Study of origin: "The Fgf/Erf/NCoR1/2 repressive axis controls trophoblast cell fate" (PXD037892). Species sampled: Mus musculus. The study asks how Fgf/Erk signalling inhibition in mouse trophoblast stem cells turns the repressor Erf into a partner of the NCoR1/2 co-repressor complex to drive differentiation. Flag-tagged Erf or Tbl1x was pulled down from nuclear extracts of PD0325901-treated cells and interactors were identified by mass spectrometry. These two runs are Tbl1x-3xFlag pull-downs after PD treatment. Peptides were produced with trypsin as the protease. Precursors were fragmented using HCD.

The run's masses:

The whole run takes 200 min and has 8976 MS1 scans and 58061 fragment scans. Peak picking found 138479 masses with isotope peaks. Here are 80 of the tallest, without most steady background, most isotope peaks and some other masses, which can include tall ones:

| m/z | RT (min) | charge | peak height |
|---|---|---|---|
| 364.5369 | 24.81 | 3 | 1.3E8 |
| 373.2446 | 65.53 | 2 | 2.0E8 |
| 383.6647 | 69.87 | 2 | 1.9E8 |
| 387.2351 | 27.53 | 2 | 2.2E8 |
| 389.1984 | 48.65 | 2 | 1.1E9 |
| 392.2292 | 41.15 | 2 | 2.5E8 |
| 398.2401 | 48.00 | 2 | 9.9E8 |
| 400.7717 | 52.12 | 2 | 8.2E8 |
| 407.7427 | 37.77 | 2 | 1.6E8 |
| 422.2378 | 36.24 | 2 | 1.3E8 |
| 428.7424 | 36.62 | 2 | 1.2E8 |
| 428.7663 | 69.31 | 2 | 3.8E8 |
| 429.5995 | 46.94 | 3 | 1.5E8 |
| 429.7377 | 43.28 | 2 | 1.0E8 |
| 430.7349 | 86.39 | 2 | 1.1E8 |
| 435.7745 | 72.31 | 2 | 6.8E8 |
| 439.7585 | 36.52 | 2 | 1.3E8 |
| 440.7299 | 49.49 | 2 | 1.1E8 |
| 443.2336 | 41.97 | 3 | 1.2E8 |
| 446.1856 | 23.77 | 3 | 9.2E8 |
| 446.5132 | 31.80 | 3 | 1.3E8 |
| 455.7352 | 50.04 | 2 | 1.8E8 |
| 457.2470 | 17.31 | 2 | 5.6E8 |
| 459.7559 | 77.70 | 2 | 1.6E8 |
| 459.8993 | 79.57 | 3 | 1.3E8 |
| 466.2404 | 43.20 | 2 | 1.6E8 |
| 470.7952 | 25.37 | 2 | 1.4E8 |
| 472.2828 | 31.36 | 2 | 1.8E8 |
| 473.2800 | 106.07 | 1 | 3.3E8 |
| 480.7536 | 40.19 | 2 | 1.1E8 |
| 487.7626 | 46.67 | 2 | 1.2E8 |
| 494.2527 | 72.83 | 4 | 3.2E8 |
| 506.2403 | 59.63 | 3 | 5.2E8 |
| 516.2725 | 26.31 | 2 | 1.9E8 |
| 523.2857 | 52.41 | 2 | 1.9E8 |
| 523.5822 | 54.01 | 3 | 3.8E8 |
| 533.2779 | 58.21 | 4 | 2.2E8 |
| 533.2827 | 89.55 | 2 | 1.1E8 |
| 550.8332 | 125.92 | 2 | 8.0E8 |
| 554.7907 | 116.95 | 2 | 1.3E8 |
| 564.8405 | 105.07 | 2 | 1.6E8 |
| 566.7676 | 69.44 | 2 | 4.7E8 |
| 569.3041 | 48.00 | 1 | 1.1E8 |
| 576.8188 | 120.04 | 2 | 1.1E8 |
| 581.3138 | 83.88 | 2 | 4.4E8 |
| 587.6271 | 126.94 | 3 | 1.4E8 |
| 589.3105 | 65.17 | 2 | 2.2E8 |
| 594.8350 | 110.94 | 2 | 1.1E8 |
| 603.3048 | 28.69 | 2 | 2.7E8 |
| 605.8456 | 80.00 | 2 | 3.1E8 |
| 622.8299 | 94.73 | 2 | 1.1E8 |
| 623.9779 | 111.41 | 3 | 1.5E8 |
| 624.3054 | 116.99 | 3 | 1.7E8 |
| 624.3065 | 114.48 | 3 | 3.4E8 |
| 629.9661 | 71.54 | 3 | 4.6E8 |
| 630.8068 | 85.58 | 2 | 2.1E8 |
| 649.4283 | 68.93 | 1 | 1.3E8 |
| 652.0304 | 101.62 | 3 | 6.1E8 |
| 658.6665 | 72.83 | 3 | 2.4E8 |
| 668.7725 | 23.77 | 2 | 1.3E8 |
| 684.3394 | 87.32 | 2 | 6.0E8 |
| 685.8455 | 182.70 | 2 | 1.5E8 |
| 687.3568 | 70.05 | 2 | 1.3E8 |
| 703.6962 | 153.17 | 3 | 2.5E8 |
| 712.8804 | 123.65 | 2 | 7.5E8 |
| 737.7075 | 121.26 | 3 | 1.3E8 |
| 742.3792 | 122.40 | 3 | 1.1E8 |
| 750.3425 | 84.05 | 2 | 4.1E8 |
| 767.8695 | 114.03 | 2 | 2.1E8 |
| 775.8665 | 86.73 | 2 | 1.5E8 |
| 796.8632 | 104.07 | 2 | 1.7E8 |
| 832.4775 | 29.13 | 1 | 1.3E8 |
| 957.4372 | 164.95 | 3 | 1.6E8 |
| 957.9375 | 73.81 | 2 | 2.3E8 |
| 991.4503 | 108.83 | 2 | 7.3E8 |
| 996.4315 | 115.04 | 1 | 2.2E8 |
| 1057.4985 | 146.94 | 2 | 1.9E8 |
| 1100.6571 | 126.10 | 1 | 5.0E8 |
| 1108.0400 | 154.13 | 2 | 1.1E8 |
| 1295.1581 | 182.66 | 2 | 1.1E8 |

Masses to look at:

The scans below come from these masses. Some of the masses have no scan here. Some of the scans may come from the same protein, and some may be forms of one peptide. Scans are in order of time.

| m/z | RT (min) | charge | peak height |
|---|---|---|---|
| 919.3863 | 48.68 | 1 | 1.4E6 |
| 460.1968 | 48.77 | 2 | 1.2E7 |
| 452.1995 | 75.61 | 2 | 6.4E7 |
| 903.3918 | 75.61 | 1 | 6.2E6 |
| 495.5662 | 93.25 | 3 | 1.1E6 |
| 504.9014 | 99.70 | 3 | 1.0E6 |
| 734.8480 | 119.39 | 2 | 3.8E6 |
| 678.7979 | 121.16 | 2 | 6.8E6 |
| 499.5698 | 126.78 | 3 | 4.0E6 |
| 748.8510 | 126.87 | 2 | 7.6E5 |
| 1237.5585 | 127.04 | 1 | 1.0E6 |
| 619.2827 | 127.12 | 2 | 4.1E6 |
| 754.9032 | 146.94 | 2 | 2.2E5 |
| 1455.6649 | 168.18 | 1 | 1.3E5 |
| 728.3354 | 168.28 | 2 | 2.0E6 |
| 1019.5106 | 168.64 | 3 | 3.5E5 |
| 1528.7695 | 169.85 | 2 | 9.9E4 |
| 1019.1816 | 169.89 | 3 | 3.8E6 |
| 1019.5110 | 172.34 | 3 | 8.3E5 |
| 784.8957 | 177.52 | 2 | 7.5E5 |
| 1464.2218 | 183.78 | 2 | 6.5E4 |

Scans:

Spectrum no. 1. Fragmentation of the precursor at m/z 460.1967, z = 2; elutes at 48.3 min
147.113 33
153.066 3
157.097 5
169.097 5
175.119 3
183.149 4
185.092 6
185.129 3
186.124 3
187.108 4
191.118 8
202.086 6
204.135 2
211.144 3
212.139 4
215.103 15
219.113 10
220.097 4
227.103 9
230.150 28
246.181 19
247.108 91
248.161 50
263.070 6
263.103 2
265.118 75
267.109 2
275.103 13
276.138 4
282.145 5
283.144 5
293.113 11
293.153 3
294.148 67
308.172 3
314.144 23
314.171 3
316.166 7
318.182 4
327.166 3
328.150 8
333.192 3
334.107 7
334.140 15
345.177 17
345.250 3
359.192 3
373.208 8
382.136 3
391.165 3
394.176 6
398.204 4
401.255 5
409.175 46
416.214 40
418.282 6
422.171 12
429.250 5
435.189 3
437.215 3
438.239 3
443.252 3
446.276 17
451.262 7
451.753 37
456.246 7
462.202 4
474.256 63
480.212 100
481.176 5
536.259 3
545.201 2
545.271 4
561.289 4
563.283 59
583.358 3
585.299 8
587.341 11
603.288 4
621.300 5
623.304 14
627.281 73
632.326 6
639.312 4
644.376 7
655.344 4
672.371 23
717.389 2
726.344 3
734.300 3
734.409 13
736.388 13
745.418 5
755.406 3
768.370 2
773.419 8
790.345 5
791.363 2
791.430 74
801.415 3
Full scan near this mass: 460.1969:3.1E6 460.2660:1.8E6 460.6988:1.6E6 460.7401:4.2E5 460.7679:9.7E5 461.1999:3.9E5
Matched peaks: 480.212 (y4) | 265.118 (a2) | 627.281 (y5) | 294.148 (y2) | 563.283 (y5-CH4SO) | 409.175 (y3) | 416.214 (y4-CH4SO) | 147.113 (y1) | 230.150 (y2-CH4SO) | 314.144 (y5++) | 345.177 (y3-CH4SO) | 334.140 (int. FAD) | 275.103 (b2-H2O) | 422.171 (b3-H2O) | 293.113 (b2) | 334.107 (int. ADM[Oxidation]) | 481.176 (int. FADM[Oxidation]) | 790.345 (y6) | 282.145 (y5-CH4SO++) | 276.138 (y2-H2O) | 462.202 (y4-H2O) | 391.165 (y3-H2O) | 726.344 (y6-CH4SO)
Top hit: EYFADM[Oxidation]K
Estimated probability: 99%
Protein: DNA topoisomerase 2-alpha (Top2a, Q01320)
Further peaks fit a co-eluting peptide: KGFLPETK [z=2] - 186.124 (b2) | 248.161 (y2) | 333.192 (b3) | 446.276 (b4) | 474.256 (y4) | 587.341 (y5) | 672.371 (b6) | 734.409 (y6) | 773.419 (b7) | 791.430 (y7)

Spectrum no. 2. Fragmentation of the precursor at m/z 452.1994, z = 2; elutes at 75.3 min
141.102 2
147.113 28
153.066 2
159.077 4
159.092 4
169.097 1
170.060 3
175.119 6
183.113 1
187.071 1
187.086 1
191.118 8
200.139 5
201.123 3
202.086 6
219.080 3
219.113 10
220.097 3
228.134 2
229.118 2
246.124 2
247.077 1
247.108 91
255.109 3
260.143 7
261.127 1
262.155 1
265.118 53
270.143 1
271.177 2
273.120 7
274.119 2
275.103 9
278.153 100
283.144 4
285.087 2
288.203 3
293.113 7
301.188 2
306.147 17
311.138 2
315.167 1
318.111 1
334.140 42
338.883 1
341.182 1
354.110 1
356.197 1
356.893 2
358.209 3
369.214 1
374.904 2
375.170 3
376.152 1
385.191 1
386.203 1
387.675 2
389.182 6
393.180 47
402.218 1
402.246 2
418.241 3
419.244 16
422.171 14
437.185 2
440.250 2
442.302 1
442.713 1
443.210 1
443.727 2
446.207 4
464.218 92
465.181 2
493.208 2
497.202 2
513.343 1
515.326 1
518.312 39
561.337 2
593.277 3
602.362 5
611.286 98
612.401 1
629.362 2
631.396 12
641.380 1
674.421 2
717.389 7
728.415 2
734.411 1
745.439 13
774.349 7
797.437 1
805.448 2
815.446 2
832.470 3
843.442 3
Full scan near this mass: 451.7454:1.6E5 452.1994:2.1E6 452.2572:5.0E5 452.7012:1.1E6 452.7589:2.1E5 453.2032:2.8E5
Compared with scan 1, the neutral mass is about 15.99 Da lighter. The peaks in common include that scan's b2 and y1. Moved by the same mass, divided by the ion's charge: that scan's y2 to 278.153, y3 to 393.180, y4 to 464.218, y5 to 611.286, y5++ to 306.147.
Matched peaks: 278.153 (y2) | 611.286 (y5) | 464.218 (y4) | 265.118 (a2) | 393.180 (y3) | 334.140 (int. FAD) | 147.113 (y1) | 306.147 (y5++) | 422.171 (b3-H2O) | 219.113 (int. FA) | 275.103 (b2-H2O) | 191.118 (int. FA-CO) | 293.113 (b2) | 774.349 (y6) | 260.143 (y2-H2O) | 446.207 (y4-H2O) | 283.144 (int. YF-CO) | 219.080 (int. DM-CO) | 593.277 (y5-H2O) | 375.170 (y3-H2O) | 465.181 (int. FADM) | 311.138 (int. YF) | 493.208 (b4-H2O) | 497.202 (int. YFAD) | 387.675 (y6++) | 376.152 (y3-NH3) | 318.111 (int. ADM) | 247.077 (int. DM) | 261.127 (y2-NH3) | 187.071 (int. AD)
Top hit: EYFADMK
Estimated probability: 99%
Protein: DNA topoisomerase 2-alpha (Top2a, Q01320)
Further peaks fit a co-eluting peptide: ASNIVMLR [z=2] - 159.077 (b2) | 175.119 (y1) | 273.120 (b3) | 288.203 (y2) | 386.203 (b4) | 419.244 (y3) | 518.312 (y4) | 631.396 (y5) | 745.439 (y6) | 832.470 (y7)

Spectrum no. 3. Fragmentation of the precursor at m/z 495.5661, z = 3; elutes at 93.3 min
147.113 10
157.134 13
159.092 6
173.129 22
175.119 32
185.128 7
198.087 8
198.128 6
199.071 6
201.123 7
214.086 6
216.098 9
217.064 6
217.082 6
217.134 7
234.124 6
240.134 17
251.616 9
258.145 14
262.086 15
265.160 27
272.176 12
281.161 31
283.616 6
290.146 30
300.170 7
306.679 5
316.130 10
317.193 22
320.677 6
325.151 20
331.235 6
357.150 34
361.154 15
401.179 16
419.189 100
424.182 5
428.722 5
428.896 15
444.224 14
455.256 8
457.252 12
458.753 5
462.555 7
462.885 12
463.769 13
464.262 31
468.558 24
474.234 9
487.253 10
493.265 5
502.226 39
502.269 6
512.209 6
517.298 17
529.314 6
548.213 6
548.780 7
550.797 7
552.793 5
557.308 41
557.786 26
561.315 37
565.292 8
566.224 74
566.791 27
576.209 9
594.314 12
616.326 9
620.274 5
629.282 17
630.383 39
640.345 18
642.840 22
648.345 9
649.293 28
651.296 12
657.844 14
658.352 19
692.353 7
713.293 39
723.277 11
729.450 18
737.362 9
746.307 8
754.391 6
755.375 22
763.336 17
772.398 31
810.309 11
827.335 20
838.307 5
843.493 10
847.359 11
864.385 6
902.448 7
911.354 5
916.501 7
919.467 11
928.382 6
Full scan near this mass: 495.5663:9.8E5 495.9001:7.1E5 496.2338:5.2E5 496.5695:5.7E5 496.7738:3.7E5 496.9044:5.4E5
Matched peaks: 419.189 (y3) | 566.224 (y4) | 557.308 (b4) | 502.226 (y4-CH4SO) | 713.293 (y5) | 357.150 (y5++) | 175.119 (y1) | 772.398 (b6) | 290.146 (y2) | 649.293 (y5-CH4SO) | 755.375 (b6-NH3) | 325.151 (y5-CH4SO++) | 827.335 (y6) | 658.352 (b5) | 640.345 (b5-H2O) | 240.134 (b2-H2O) | 763.336 (y6-CH4SO) | 401.179 (y3-H2O) | 444.224 (b3) | 258.145 (b2) | 919.467 (b7) | 810.309 (y6-NH3) | 474.234 (precursor-CH4SO+++) | 251.616 (y4-CH4SO++) | 902.448 (b7-NH3) | 754.391 (b6-H2O) | 320.677 (b5-H2O++) | 928.382 (y7) | 864.385 (y7-CH4SO) | 159.092 (Imm-W) | 548.213 (y4-H2O) | 529.314 (a4) | 283.616 (y4++) | 911.354 (y7-NH3)
Top hit: KEWLTNFM[Oxidation]EDR
Estimated probability: 99%
Protein: DNA topoisomerase 2-alpha (Top2a, Q01320) (or a close relative)
Further peaks fit a co-eluting peptide: ESVPRPHLSEVTSPFAAR [z=4] - 217.082 (b2) | 317.193 (y3) | 464.262 (y4) | 561.315 (y5) | 648.345 (y6) | 916.501 (b8)

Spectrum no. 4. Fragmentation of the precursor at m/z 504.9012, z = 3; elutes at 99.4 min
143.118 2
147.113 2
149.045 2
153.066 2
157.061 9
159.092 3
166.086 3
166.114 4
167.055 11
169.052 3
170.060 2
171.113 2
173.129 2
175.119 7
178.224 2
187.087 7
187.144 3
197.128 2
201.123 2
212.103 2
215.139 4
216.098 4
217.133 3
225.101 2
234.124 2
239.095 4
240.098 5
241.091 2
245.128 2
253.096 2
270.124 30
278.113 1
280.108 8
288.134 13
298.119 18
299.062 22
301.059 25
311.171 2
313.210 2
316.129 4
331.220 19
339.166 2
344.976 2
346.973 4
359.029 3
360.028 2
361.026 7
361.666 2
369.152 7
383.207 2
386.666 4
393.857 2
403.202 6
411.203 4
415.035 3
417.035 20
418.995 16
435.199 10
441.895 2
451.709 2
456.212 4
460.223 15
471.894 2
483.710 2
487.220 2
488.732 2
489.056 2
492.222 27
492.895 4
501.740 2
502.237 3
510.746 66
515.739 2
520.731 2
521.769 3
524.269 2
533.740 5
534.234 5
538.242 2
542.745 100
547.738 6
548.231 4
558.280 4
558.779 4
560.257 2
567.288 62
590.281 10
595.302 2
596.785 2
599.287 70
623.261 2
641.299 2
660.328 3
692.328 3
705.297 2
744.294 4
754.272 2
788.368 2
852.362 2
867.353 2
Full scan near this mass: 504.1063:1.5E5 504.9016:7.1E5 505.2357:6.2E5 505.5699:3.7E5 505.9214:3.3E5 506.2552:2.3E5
Matched peaks: 542.745 (y8++) | 599.287 (y9++) | 510.746 (y8-CH4SO++) | 567.288 (y9-CH4SO++) | 492.222 (y7++) | 331.220 (y2) | 298.119 (b2-H2O) | 460.223 (y7-CH4SO++) | 288.134 (a2) | 435.199 (y6++) | 590.281 (y9-H2O++) | 175.119 (y1) | 403.202 (y6-CH4SO++) | 533.740 (y8-H2O++) | 534.234 (y8-NH3++) | 316.129 (b2) | 166.114 (y2++) | 411.203 (b3-H2O) | 660.328 (y10-CH4SO++) | 159.092 (Imm-W) | 692.328 (y10++) | 483.710 (y7-NH3++) | 313.210 (y2-H2O) | 361.666 (y5++) | 852.362 (y6-NH3) | 705.297 (y5-NH3)
Top hit: EWLTNFM[Oxidation]EDRR
Estimated probability: 99%
Protein: DNA topoisomerase 2-alpha (Top2a, Q01320) (or a close relative)

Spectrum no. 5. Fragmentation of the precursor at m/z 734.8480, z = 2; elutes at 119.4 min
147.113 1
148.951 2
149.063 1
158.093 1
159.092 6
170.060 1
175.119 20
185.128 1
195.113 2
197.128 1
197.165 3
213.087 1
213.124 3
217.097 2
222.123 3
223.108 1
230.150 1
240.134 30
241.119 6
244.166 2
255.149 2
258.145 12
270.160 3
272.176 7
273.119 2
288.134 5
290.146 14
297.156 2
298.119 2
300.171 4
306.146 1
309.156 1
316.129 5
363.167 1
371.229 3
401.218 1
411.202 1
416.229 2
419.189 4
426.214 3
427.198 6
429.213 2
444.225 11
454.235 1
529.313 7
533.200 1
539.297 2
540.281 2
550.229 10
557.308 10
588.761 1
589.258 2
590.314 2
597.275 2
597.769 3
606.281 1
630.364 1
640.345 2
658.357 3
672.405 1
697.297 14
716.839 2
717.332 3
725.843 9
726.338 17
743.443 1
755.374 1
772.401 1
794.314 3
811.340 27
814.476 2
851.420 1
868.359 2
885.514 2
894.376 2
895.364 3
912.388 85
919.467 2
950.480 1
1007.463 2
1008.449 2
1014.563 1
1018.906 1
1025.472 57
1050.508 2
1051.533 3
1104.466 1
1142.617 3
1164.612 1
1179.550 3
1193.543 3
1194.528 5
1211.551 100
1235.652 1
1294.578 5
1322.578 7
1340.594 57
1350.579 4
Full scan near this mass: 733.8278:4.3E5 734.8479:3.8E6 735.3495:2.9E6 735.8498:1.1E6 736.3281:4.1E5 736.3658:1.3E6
Against scan 3, this peptide measures about 16.00 Da lighter. Shared peaks include scan 3's b3, b4, b5, b6, b7, y1, y2 and y3. Shifted by that mass: that scan's y4 to 550.229, y5 to 697.297, y6 to 811.340, y7 to 912.388.
Matched peaks: 1211.551 (y9) | 912.388 (y7) | 1340.594 (y10) | 1025.472 (y8) | 240.134 (b2-H2O) | 811.340 (y6) | 175.119 (y1) | 726.338 (precursor-NH3++) | 290.146 (y2) | 697.297 (y5) | 258.145 (b2) | 444.225 (b3) | 557.308 (b4) | 550.229 (y4) | 725.843 (precursor-H2O++) | 272.176 (int. WL-CO) | 1322.578 (y10-H2O) | 529.313 (a4) | 427.198 (b3-NH3) | 241.119 (b2-NH3) | 159.092 (Imm-W) | 316.129 (int. EW) | 288.134 (int. EW-CO) | 1294.578 (b10) | 1194.528 (y9-NH3) | 419.189 (y3) | 300.171 (int. WL) | 1193.543 (y9-H2O) | 1179.550 (b9) | 658.357 (b5) | 426.214 (b3-H2O) | 794.314 (y6-NH3) | 895.364 (y7-NH3) | 597.769 (y9-NH3++) | 429.213 (int. EWL) | 1007.463 (y8-H2O) | 894.376 (y7-H2O) | 640.345 (b5-H2O) | 1008.449 (y8-NH3) | 416.229 (a3) | 540.281 (b4-NH3) | 298.119 (int. EW-H2O) | 1050.508 (b8) | 919.467 (b7) | 597.275 (y9-H2O++) | 539.297 (b4-H2O) | 273.119 (y2-NH3) | 772.401 (b6) | 363.167 (int. TNF) | 606.281 (y9++) | 755.374 (b6-NH3) | 401.218 (int. WLT) | 158.093 (y1-NH3) | 411.202 (int. EWL-H2O) | 533.200 (y4-NH3) | 230.150 (a2) | 630.364 (a5)
Top hit: KEWLTNFMEDR
Estimated probability: 99%
Protein: DNA topoisomerase 2-alpha (Top2a, Q01320) (or a close relative)

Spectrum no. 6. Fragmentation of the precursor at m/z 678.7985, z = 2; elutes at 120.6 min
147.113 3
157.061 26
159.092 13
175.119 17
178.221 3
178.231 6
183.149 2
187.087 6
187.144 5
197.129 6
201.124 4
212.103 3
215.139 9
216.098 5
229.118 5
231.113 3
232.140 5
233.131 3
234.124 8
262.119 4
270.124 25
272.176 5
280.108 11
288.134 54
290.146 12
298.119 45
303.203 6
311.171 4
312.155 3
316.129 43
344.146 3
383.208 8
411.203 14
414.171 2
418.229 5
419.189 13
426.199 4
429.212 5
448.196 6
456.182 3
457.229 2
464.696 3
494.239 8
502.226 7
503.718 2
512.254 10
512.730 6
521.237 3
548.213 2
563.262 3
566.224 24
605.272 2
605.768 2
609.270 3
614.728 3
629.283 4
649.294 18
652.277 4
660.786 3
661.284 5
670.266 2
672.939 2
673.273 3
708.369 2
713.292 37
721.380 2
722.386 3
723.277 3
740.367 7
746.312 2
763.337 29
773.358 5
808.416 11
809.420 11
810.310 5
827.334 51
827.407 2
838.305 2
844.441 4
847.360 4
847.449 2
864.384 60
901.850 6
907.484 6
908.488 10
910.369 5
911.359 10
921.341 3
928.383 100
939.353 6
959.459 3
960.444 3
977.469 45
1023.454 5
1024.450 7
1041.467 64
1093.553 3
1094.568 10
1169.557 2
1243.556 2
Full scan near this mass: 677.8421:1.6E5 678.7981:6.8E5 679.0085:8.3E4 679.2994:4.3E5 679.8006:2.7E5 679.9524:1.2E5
Compared with scan 3, the neutral mass is about 128.09 Da lighter. Recurring here: that scan's y1, y2, y3, y4, y5, y6 and y7. Moved by the same mass: that scan's b3 to 316.129 (b2 here), b4 to 429.212 (b3 here).
Matched peaks: 928.383 (y7) | 1041.467 (y8) | 864.384 (y7-CH4SO) | 288.134 (a2) | 827.334 (y6) | 977.469 (y8-CH4SO) | 298.119 (b2-H2O) | 316.129 (b2) | 713.292 (y5) | 763.337 (y6-CH4SO) | 566.224 (y4) | 649.294 (y5-CH4SO) | 175.119 (y1) | 411.203 (b3-H2O) | 419.189 (y3) | 159.092 (Imm-W) | 290.146 (y2) | 911.359 (y7-NH3) | 512.254 (b4-H2O) | 215.139 (int. LT) | 1024.450 (y8-NH3) | 502.226 (y4-CH4SO) | 197.129 (int. LT-H2O) | 810.310 (y6-NH3) | 910.369 (y7-H2O) | 187.144 (int. LT-CO) | 1023.454 (y8-H2O) | 773.358 (b6-H2O) | 429.212 (b3) | 216.098 (int. TN) | 464.696 (y7++) | 521.237 (y8++) | 456.182 (y7-NH3++) | 414.171 (y6++) | 605.768 (y9-NH3++) | 605.272 (y9-H2O++) | 548.213 (y4-H2O)
Top hit: EWLTNFM[Oxidation]EDR
Estimated probability: 99%
Protein: DNA topoisomerase 2-alpha (Top2a, Q01320) (or a close relative)
Further peaks fit a co-eluting peptide: NFWVSGLSSTTR [z=2] - 262.119 (b2) | 448.196 (b3) | 721.380 (y7) | 808.416 (y8) | 907.484 (y9)

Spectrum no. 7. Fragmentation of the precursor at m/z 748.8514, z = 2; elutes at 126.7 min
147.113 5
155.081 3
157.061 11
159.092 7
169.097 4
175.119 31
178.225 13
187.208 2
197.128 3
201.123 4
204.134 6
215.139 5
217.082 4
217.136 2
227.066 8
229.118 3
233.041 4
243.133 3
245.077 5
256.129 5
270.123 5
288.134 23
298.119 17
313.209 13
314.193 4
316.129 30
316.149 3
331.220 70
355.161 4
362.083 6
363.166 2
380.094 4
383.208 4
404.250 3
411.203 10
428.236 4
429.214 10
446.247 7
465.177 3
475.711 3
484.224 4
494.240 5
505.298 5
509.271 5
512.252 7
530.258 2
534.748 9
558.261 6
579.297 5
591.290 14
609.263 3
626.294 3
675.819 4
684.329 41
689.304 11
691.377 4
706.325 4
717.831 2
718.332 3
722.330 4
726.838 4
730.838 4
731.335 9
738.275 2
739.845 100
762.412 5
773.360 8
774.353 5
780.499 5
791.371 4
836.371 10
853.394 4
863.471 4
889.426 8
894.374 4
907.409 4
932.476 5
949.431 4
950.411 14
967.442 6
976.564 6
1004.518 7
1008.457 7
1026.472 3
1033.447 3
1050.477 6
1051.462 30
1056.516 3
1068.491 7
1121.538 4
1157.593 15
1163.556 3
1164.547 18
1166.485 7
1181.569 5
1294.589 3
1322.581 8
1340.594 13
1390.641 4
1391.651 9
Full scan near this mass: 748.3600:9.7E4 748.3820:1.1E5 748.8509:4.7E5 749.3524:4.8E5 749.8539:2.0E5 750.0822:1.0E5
Against scan 4, this peptide measures about 15.99 Da lighter. Recurring here: scan 4's b2, y1 and y2. Shifted by that mass, divided by the ion's charge: that scan's y7++ to 484.224, y8++ to 534.748, y9++ to 591.290, y10++ to 684.329.
Matched peaks: 739.845 (precursor-H2O++) | 331.220 (y2) | 684.329 (y10++) | 175.119 (y1) | 1051.462 (b8) | 316.129 (b2) | 288.134 (a2) | 1164.547 (y9-NH3) | 298.119 (b2-H2O) | 950.411 (y7-NH3) | 591.290 (y9++) | 313.209 (y2-H2O) | 689.304 (y5-NH3) | 836.371 (y6-NH3) | 411.203 (b3-H2O) | 429.214 (b3) | 534.748 (y8++) | 227.066 (int. ED-H2O) | 773.360 (b6-H2O) | 1322.581 (b10) | 1068.491 (y8) | 512.252 (b4-H2O) | 159.092 (Imm-W) | 446.247 (y3) | 1166.485 (b9) | 1050.477 (y8-H2O) | 558.261 (y4-NH3) | 967.442 (y7) | 1181.569 (y9) | 245.077 (int. ED) | 215.139 (int. LT) | 484.224 (y7++) | 791.371 (b6) | 428.236 (y3-H2O) | 314.193 (y2-NH3) | 853.394 (y6) | 675.819 (y10-NH3++) | 217.082 (int. ED-CO) | 706.325 (y5) | 949.431 (y7-H2O) | 1033.447 (b8-H2O) | 1163.556 (y9-H2O) | 197.128 (int. LT-H2O) | 1294.589 (a10) | 475.711 (y7-NH3++) | 626.294 (b5-H2O) | 530.258 (b4) | 363.166 (int. TNF)
Top hit: EWLTNFMEDRR
Estimated probability: 99%
Protein: DNA topoisomerase 2-alpha (Top2a, Q01320) (or a close relative)

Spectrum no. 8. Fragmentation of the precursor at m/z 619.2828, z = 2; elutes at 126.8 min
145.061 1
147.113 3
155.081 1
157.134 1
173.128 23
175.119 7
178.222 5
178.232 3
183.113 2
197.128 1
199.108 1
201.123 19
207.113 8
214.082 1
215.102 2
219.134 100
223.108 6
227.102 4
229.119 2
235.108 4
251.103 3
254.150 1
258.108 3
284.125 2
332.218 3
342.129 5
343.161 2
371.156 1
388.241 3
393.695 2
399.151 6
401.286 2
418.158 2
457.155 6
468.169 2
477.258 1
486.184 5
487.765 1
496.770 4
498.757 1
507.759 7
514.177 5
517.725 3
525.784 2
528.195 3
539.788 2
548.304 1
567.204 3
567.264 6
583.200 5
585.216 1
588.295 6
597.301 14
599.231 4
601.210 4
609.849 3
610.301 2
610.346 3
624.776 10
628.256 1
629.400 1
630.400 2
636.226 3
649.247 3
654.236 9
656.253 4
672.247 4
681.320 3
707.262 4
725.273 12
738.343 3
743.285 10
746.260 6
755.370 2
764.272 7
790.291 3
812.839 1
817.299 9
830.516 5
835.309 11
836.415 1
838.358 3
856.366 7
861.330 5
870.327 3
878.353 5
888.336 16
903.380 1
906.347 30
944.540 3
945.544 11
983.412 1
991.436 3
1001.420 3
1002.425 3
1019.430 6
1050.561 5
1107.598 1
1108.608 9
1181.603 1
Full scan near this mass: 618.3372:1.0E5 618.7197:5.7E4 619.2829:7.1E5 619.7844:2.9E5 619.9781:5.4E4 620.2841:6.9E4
Matched peaks: 219.134 (y2) | 906.347 (b9) | 201.123 (y2-H2O) | 888.336 (b9-H2O) | 835.309 (b8) | 817.299 (b8-H2O) | 764.272 (b7) | 1019.430 (b10) | 457.155 (int. PEDD) | 223.108 (a2) | 399.151 (int. GPED) | 746.260 (b7-H2O) | 878.353 (a9) | 342.129 (int. PED) | 599.231 (int. PEDDAA) | 251.103 (b2) | 1002.425 (b10-H2O M+1) | 258.108 (int. DAA) | 649.247 (b6) | 1001.420 (b10-H2O) | 332.218 (y3) | 991.436 (a10) | 528.195 (int. PEDDA) | 284.125 (int. GPE) | 371.156 (int. SGPE)
Top hit: YSGPEDDAAISL
Estimated probability: 99%
Protein: DNA topoisomerase 2-alpha (Top2a, Q01320)

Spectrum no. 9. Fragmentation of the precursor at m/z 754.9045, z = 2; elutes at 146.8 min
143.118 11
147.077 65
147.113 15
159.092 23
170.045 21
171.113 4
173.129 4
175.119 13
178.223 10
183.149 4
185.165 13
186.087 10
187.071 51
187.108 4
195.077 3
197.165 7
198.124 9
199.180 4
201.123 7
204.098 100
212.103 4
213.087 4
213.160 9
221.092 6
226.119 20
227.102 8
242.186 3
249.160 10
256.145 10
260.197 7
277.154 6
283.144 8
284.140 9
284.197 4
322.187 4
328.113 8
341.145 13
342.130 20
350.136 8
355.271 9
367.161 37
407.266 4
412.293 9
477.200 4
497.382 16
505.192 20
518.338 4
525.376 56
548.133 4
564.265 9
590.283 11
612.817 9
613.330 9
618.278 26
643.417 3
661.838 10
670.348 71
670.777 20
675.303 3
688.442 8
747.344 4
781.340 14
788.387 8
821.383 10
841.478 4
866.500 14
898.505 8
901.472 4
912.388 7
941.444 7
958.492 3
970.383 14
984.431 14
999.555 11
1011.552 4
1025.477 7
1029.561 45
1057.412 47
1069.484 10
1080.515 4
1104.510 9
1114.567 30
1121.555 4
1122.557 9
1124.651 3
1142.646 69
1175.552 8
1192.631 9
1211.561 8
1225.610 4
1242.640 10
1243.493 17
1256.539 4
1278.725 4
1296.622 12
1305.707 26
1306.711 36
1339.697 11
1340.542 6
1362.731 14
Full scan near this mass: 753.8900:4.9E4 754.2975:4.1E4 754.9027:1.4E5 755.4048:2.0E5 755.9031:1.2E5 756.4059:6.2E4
Matched peaks: 204.098 (y2) | 1142.646 (b10) | 147.077 (y1) | 525.376 (b5) | 187.071 (y2-NH3) | 1029.561 (b9) | 367.161 (y3) | 1306.711 (b11 M+1) | 1305.707 (b11) | 618.278 (int. PEDYL) | 342.130 (int. PED) | 505.192 (int. PEDY) | 497.382 (a5) | 984.431 (y8) | 866.500 (b8) | 1362.731 (b12) | 781.340 (int. PEDYLY) | 186.087 (y2-H2O) | 355.271 (b3) | 412.293 (b4) | 350.136 (y3-NH3) | 284.197 (int. LLG) | 1011.552 (b9-H2O) | 242.186 (b2)
Top hit: KLLGLPEDYLYGQ
Estimated probability: 99%
Protein: DNA topoisomerase 2-alpha (Top2a, Q01320)

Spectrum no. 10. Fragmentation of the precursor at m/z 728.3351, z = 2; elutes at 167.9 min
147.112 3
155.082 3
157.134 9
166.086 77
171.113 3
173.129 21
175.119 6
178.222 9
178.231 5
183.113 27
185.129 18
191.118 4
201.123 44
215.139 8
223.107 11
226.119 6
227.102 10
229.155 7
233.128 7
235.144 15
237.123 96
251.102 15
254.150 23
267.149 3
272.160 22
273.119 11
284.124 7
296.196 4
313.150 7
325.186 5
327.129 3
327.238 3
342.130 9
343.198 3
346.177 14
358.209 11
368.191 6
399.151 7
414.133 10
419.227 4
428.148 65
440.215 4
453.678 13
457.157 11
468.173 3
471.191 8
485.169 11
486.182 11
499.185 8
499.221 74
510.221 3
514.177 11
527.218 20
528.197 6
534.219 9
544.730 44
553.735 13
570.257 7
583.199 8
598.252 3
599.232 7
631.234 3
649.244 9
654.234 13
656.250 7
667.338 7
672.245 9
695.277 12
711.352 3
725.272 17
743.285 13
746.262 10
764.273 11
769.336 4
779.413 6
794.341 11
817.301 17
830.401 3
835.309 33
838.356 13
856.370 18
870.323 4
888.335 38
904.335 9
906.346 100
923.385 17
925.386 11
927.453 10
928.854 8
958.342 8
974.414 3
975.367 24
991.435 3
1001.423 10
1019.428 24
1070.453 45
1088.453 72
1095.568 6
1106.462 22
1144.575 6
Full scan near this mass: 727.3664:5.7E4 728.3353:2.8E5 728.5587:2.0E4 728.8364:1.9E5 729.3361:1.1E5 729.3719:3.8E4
Against scan 8, the neutral mass is about 218.10 Da heavier. Recurring here: that scan's b2, b6, b7, b8, b9 and b10.
Matched peaks: 906.346 (b9) | 237.123 (y2) | 166.086 (y1) | 1088.453 (b11-H2O) | 888.335 (b9-H2O) | 835.309 (b8) | 1019.428 (b10) | 254.150 (int. AIS-H2O) | 1106.462 (b11) | 272.160 (int. AIS) | 817.301 (b8-H2O) | 251.102 (b2) | 223.107 (a2) | 457.157 (int. PEDD) | 764.273 (b7) | 1001.423 (b10-H2O) | 746.262 (b7-H2O) | 649.244 (b6) | 534.219 (b5) | 342.130 (int. PED) | 599.232 (int. PEDDAA) | 399.151 (int. GPED) | 284.124 (int. GPE) | 419.227 (y4-H2O) | 631.234 (b6-H2O) | 343.198 (int. AAIS) | 991.435 (a10)
Top hit: YSGPEDDAAISLAF
Estimated probability: 99%
Protein: DNA topoisomerase 2-alpha (Top2a, Q01320)

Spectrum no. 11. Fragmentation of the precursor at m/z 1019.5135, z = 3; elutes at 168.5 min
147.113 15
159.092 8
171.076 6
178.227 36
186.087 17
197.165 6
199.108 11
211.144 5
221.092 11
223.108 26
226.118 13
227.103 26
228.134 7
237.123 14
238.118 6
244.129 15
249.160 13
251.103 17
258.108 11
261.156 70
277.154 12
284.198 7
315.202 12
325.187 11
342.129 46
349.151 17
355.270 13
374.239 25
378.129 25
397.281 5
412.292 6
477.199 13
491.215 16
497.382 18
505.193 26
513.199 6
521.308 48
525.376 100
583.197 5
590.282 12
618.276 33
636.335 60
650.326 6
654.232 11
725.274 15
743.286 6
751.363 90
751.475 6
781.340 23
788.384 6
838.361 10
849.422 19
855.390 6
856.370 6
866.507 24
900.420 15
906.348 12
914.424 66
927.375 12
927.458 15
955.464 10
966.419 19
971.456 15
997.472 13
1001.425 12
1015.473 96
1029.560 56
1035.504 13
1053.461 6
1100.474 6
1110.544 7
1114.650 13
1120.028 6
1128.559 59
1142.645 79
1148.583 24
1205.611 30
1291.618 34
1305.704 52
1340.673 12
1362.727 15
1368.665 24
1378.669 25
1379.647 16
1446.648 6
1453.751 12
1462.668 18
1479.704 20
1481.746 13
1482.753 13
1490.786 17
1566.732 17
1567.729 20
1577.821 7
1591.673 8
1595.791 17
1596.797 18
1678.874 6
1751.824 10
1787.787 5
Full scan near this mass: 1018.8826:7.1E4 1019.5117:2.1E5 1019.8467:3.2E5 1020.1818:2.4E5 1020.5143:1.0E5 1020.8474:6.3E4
Compared with scan 9, the neutral mass is about 1547.72 Da heavier. Shared peaks include scan 9's b3, b4, b5, b9, b10, b11 and b12. Moved by the same mass: that scan's y2 to 1751.824 (y15 here).
Matched peaks: 525.376 (b5) | 1015.473 (y8) | 751.363 (y6) | 1142.645 (b10) | 261.156 (y2) | 914.424 (y7) | 636.335 (y5) | 1128.559 (y9) | 1029.560 (b9) | 1305.704 (b11) | 521.308 (y4) | 342.129 (int. PED) | 1291.618 (y10) | 618.276 (int. PEDYL) | 223.108 (int. SY-CO) | 227.103 (int. PE) | 505.193 (int. PEDY) | 374.239 (y3) | 378.129 (int. N[Deamidated]DF) | 781.340 (int. PEDYLY) | 1567.729 (y13 M+1) | 1479.704 (y12) | 1462.668 (y12-NH3) | 497.382 (a5) | 1566.732 (y13) | 349.151 (int. YGQ) | 186.087 (int. GQ) | 251.103 (int. SY) | 1490.786 (b13) | 491.215 (int. N[Deamidated]DFI) | 1362.727 (b12) | 244.129 (y2-NH3) | 147.113 (y1) | 1114.650 (a10) | 355.270 (b3) | 249.160 (int. YL-CO) | 277.154 (int. YL) | 199.108 (int. PE-CO) | 221.092 (int. YG) | 1751.824 (y15) | 228.134 (int. IN) | 284.198 (int. LLG) | 1110.544 (y9-H2O) | 1577.821 (b14) | 751.475 (b7) | 412.292 (b4) | 1678.874 (b15) | 211.144 (int. LP) | 397.281 (int. LLGL)
Top hit: KLLGLPEDYLYGQSTSYLTYN[Deamidated]DFINK
Estimated probability: 99%
Protein: DNA topoisomerase 2-alpha (Top2a, Q01320)

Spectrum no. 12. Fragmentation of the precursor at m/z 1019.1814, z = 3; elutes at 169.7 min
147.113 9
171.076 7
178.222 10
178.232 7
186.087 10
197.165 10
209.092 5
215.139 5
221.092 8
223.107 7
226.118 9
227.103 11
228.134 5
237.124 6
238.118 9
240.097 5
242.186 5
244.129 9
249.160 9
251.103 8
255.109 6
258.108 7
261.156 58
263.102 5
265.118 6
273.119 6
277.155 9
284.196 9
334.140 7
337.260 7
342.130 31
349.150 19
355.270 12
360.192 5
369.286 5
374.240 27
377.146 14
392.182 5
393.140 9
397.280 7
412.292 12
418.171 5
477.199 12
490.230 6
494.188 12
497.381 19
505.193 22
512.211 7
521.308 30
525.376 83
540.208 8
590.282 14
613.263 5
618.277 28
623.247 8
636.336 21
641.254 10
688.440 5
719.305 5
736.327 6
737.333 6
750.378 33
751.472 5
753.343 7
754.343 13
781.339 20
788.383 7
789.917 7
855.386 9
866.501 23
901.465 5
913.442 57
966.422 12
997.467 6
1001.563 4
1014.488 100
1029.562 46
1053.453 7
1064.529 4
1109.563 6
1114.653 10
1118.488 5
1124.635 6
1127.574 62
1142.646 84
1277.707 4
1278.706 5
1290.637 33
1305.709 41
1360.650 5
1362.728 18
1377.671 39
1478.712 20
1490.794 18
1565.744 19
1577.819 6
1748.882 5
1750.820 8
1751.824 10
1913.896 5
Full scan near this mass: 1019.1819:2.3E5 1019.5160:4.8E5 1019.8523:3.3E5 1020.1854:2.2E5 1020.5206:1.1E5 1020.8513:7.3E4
Relative to scan 11, this peptide measures about 1.00 Da lighter. Recurring here: scan 11's b12, b13, b14, y1, y2, y3, y4 and y5. Shifted by that mass: that scan's y6 to 750.378, y7 to 913.442, y8 to 1014.488, y9 to 1127.574, y10 to 1290.637.
Matched peaks: 1014.488 (y8) | 1142.646 (b10) | 525.376 (b5) | 1127.574 (y9) | 261.156 (y2) | 913.442 (y7) | 1029.562 (b9) | 1305.709 (b11) | 1377.671 (y11) | 750.378 (y6) | 1290.637 (y10) | 342.130 (int. PED) | 521.308 (y4) | 618.277 (int. PEDYL) | 374.240 (y3) | 866.501 (b8) | 505.193 (int. PEDY) | 636.336 (y5) | 1478.712 (y12) | 781.339 (int. PEDYLY) | 497.381 (a5) | 1565.744 (y13) | 349.150 (int. YGQ) | 1490.794 (b13) | 1362.728 (b12) | 377.146 (int. NDF) | 494.188 (int. TYND) | 355.270 (b3) | 412.292 (b4) | 227.103 (int. PE) | 186.087 (int. GQ) | 1114.653 (a10) | 1751.824 (y15 M+1) | 249.160 (int. YL-CO) | 244.129 (y2-NH3) | 277.155 (int. YL) | 284.196 (int. LLG) | 393.140 (int. YND) | 147.113 (y1) | 221.092 (int. YG) | 1750.820 (y15) | 251.103 (int. SY) | 540.208 (int. YNDF) | 223.107 (int. SY-CO) | 397.280 (int. LLGL) | 337.260 (b3-H2O) | 1109.563 (y9-H2O) | 265.118 (int. TY) | 997.467 (y8-NH3) | 255.109 (int. GQS-H2O) | 490.230 (int. NDFI) | 1577.819 (b14) | 273.119 (int. GQS) | 1124.635 (b10-H2O) | 237.124 (int. TY-CO) | 215.139 (int. LT) | 1360.650 (y11-NH3) | 263.102 (int. DF) | 242.186 (b2) | 228.134 (int. IN) | 1748.882 (b16-NH3) | 1278.706 (a11 M+1) | 392.182 (int. DYL) | 1913.896 (y16) | 751.472 (b7) | 209.092 (int. PE-H2O) | 1277.707 (a11) | 1001.563 (a9)
Top hit: KLLGLPEDYLYGQSTSYLTYNDFINK
Estimated probability: 99%
Protein: DNA topoisomerase 2-alpha (Top2a, Q01320)

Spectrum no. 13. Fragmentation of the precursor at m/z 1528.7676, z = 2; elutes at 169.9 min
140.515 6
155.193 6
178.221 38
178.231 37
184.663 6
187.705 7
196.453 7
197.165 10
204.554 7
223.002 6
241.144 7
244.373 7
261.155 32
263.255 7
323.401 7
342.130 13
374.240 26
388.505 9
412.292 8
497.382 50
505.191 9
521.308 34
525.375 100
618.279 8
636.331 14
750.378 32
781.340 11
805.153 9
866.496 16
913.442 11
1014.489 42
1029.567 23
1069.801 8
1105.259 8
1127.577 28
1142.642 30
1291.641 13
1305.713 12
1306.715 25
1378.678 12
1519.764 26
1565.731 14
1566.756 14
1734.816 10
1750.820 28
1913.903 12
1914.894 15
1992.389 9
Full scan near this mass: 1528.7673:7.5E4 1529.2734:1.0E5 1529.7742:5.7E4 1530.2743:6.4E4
Matched peaks: 525.375 (b5) | 497.382 (a5) | 1014.489 (y8) | 521.308 (y4) | 261.155 (y2) | 750.378 (y6) | 1142.642 (b10) | 1750.820 (y15) | 1127.577 (y9) | 1519.764 (precursor-NH3++) | 374.240 (y3) | 1306.715 (b11 M+1) | 1029.567 (b9) | 866.496 (b8) | 1914.894 (y16 M+1) | 636.331 (y5) | 1565.731 (y13) | 342.130 (int. PED) | 1305.713 (b11) | 1913.903 (y16) | 913.442 (y7) | 781.340 (int. PEDYLY) | 505.191 (int. PEDY) | 618.279 (int. PEDYL) | 412.292 (b4)
Top hit: KLLGLPEDYLYGQSTSYLTYNDFINK picked at isotope +1
Estimated probability: 99%
Protein: DNA topoisomerase 2-alpha (Top2a, Q01320)

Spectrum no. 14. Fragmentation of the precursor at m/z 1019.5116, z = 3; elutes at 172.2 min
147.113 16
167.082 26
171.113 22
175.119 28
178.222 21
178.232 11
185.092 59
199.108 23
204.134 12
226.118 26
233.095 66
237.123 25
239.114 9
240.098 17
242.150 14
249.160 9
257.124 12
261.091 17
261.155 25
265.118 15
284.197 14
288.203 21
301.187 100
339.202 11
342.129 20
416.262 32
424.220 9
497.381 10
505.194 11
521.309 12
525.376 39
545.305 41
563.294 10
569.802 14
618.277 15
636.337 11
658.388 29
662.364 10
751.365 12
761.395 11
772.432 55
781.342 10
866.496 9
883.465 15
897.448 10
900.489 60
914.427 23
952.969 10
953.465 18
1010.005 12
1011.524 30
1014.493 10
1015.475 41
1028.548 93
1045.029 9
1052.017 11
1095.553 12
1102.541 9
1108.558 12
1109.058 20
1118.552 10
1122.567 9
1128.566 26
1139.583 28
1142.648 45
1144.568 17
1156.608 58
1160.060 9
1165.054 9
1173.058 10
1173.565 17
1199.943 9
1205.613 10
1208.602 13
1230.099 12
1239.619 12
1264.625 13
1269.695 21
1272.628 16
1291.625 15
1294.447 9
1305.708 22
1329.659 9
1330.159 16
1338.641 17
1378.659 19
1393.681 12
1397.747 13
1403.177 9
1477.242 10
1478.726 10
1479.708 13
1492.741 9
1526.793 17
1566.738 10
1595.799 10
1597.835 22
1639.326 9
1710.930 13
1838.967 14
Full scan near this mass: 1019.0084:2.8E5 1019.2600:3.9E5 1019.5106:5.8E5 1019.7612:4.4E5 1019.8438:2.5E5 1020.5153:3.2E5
The same precursor as scan 11, but 4 min later. The peaks in common include that scan's y5, y6, y7, y8, y9, y10, y12 and y13.
Matched peaks: 1142.648 (b10) | 1015.475 (y8) | 525.376 (b5) | 1128.566 (y9) | 261.155 (y2) | 914.427 (y7) | 1305.708 (b11) | 1378.659 (y11) | 1144.568 (b20-H2O++) | 147.113 (y1) | 1291.625 (y10) | 883.465 (b16++) | 1479.708 (y12) | 521.309 (y4) | 751.365 (y6) | 636.337 (y5) | 1014.493 (y17++) | 497.381 (a5) | 1566.738 (y13) | 866.496 (b8)
Top hit: KLLGLPEDYLYGQSTSYLTYN[Deamidated]DFINK
Estimated probability: 99%
Protein: DNA topoisomerase 2-alpha (Top2a, Q01320)

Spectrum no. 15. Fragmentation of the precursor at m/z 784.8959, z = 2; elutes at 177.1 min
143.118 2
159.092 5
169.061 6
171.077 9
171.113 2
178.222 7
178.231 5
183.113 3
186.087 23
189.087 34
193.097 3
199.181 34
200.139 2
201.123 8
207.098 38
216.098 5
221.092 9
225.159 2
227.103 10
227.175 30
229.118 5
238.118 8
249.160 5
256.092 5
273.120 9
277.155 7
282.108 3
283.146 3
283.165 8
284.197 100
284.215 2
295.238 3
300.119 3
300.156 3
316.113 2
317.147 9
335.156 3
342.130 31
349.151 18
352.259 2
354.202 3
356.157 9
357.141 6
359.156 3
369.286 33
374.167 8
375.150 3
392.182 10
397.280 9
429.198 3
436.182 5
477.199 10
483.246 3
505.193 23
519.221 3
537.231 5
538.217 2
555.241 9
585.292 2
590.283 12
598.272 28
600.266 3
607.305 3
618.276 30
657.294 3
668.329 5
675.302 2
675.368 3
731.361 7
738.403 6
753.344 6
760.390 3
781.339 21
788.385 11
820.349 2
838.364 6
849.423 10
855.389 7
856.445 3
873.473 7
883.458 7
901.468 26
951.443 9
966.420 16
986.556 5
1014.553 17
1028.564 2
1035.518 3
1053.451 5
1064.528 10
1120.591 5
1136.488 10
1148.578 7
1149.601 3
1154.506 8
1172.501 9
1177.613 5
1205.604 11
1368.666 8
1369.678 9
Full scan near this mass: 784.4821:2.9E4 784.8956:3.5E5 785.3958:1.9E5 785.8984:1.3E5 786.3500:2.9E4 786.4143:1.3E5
Matched peaks: 284.197 (b3) | 207.098 (y2) | 199.181 (a2) | 189.087 (y2-H2O) | 369.286 (a4) | 342.130 (int. PED) | 618.276 (int. PEDYL) | 227.175 (b2) | 901.468 (b8) | 505.193 (int. PEDY) | 781.339 (int. PEDYLY) | 349.151 (int. YGQ) | 1014.553 (b9) | 392.182 (y4) | 397.280 (b4) | 273.120 (int. GQS) | 317.147 (y3-H2O) | 1172.501 (y10) | 555.241 (y5) | 374.167 (y4-H2O) | 1154.506 (y10-H2O) | 883.458 (b8-H2O) | 873.473 (a8) | 738.403 (b7) | 436.182 (int. YGQS) | 537.231 (y5-H2O) | 1177.613 (b10) | 986.556 (a9) | 668.329 (y6) | 375.150 (y4-NH3) | 335.156 (y3) | 538.217 (y5-NH3)
Top hit: LLGLPEDYLYGQST
Estimated probability: 99%
Protein: DNA topoisomerase 2-alpha (Top2a, Q01320)

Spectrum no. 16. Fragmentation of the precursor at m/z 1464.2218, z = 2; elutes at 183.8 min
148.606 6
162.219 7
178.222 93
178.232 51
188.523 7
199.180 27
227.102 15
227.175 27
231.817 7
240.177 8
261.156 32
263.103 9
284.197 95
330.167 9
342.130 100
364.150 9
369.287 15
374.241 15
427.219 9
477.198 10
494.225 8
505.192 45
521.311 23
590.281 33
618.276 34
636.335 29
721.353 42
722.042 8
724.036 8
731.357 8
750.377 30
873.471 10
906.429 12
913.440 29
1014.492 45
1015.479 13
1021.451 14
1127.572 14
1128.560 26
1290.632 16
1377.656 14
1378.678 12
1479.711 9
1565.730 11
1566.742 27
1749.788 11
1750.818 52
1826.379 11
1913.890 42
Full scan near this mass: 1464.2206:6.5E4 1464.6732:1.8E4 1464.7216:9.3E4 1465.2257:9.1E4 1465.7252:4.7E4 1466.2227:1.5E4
Compared with scan 12, this peptide measures about 128.09 Da lighter. Recurring here: that scan's y6, y7, y8, y9, y10, y11, y15 and y16. Shifted by that mass: scan 12's b3 to 227.175 (b2 here), b4 to 284.197 (b3 here).
Matched peaks: 342.130 (int. PED) | 284.197 (b3) | 1750.818 (y15) | 1014.492 (y8) | 505.192 (int. PEDY) | 1913.890 (y16) | 618.276 (int. PEDYL) | 261.156 (y2) | 750.377 (y6) | 636.335 (y5) | 913.440 (y7) | 199.180 (a2) | 227.175 (b2) | 521.311 (y4) | 1290.632 (y10) | 374.241 (y3) | 227.102 (int. PE) | 1377.656 (y11) | 1127.572 (y9) | 263.103 (int. DF)
Top hit: LLGLPEDYLYGQSTSYLTYNDFINK
Estimated probability: 99%
Protein: DNA topoisomerase 2-alpha (Top2a, Q01320)

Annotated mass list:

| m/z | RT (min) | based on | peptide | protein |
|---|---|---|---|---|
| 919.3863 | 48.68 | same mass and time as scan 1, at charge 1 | EYFADM[Oxidation]K | Top2a |
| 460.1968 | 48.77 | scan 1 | EYFADM[Oxidation]K | Top2a |
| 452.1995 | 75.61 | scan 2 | EYFADMK | Top2a |
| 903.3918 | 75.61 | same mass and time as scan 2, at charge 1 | EYFADMK | Top2a |
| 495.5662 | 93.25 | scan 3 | KEWLTNFM[Oxidation]EDR | Top2a (or a close relative) |
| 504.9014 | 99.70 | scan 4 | EWLTNFM[Oxidation]EDRR | Top2a (or a close relative) |
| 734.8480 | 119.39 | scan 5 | KEWLTNFMEDR | Top2a (or a close relative) |
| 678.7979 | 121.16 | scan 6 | EWLTNFM[Oxidation]EDR | Top2a (or a close relative) |
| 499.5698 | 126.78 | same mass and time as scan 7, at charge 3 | EWLTNFMEDRR | Top2a (or a close relative) |
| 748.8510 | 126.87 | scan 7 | EWLTNFMEDRR | Top2a (or a close relative) |
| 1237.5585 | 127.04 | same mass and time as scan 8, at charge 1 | YSGPEDDAAISL | Top2a |
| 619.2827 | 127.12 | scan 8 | YSGPEDDAAISL | Top2a |
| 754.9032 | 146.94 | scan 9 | KLLGLPEDYLYGQ | Top2a |
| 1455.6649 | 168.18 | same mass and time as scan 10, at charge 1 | YSGPEDDAAISLAF | Top2a |
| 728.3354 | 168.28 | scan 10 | YSGPEDDAAISLAF | Top2a |
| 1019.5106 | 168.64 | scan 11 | KLLGLPEDYLYGQSTSYLTYN[Deamidated]DFINK | Top2a |
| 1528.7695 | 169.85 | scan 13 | KLLGLPEDYLYGQSTSYLTYNDFINK picked at isotope +1 | Top2a |
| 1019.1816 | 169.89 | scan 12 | KLLGLPEDYLYGQSTSYLTYNDFINK | Top2a |
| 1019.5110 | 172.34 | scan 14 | KLLGLPEDYLYGQSTSYLTYN[Deamidated]DFINK | Top2a |
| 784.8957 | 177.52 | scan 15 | LLGLPEDYLYGQST | Top2a |
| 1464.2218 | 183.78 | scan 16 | LLGLPEDYLYGQSTSYLTYNDFINK | Top2a |

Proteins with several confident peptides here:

- Scans 1, 2, 3, 4, 5, 6, 7, 8, 9, 10, 11, 12, 13, 14, 15 and 16: 10 peptides of DNA topoisomerase 2-alpha (Top2a, Q01320). These scans cover residues 625-631, 639-652, 661-672 and 675-700 of its 1528 residues. 3 of the peptides could also come from a close relative.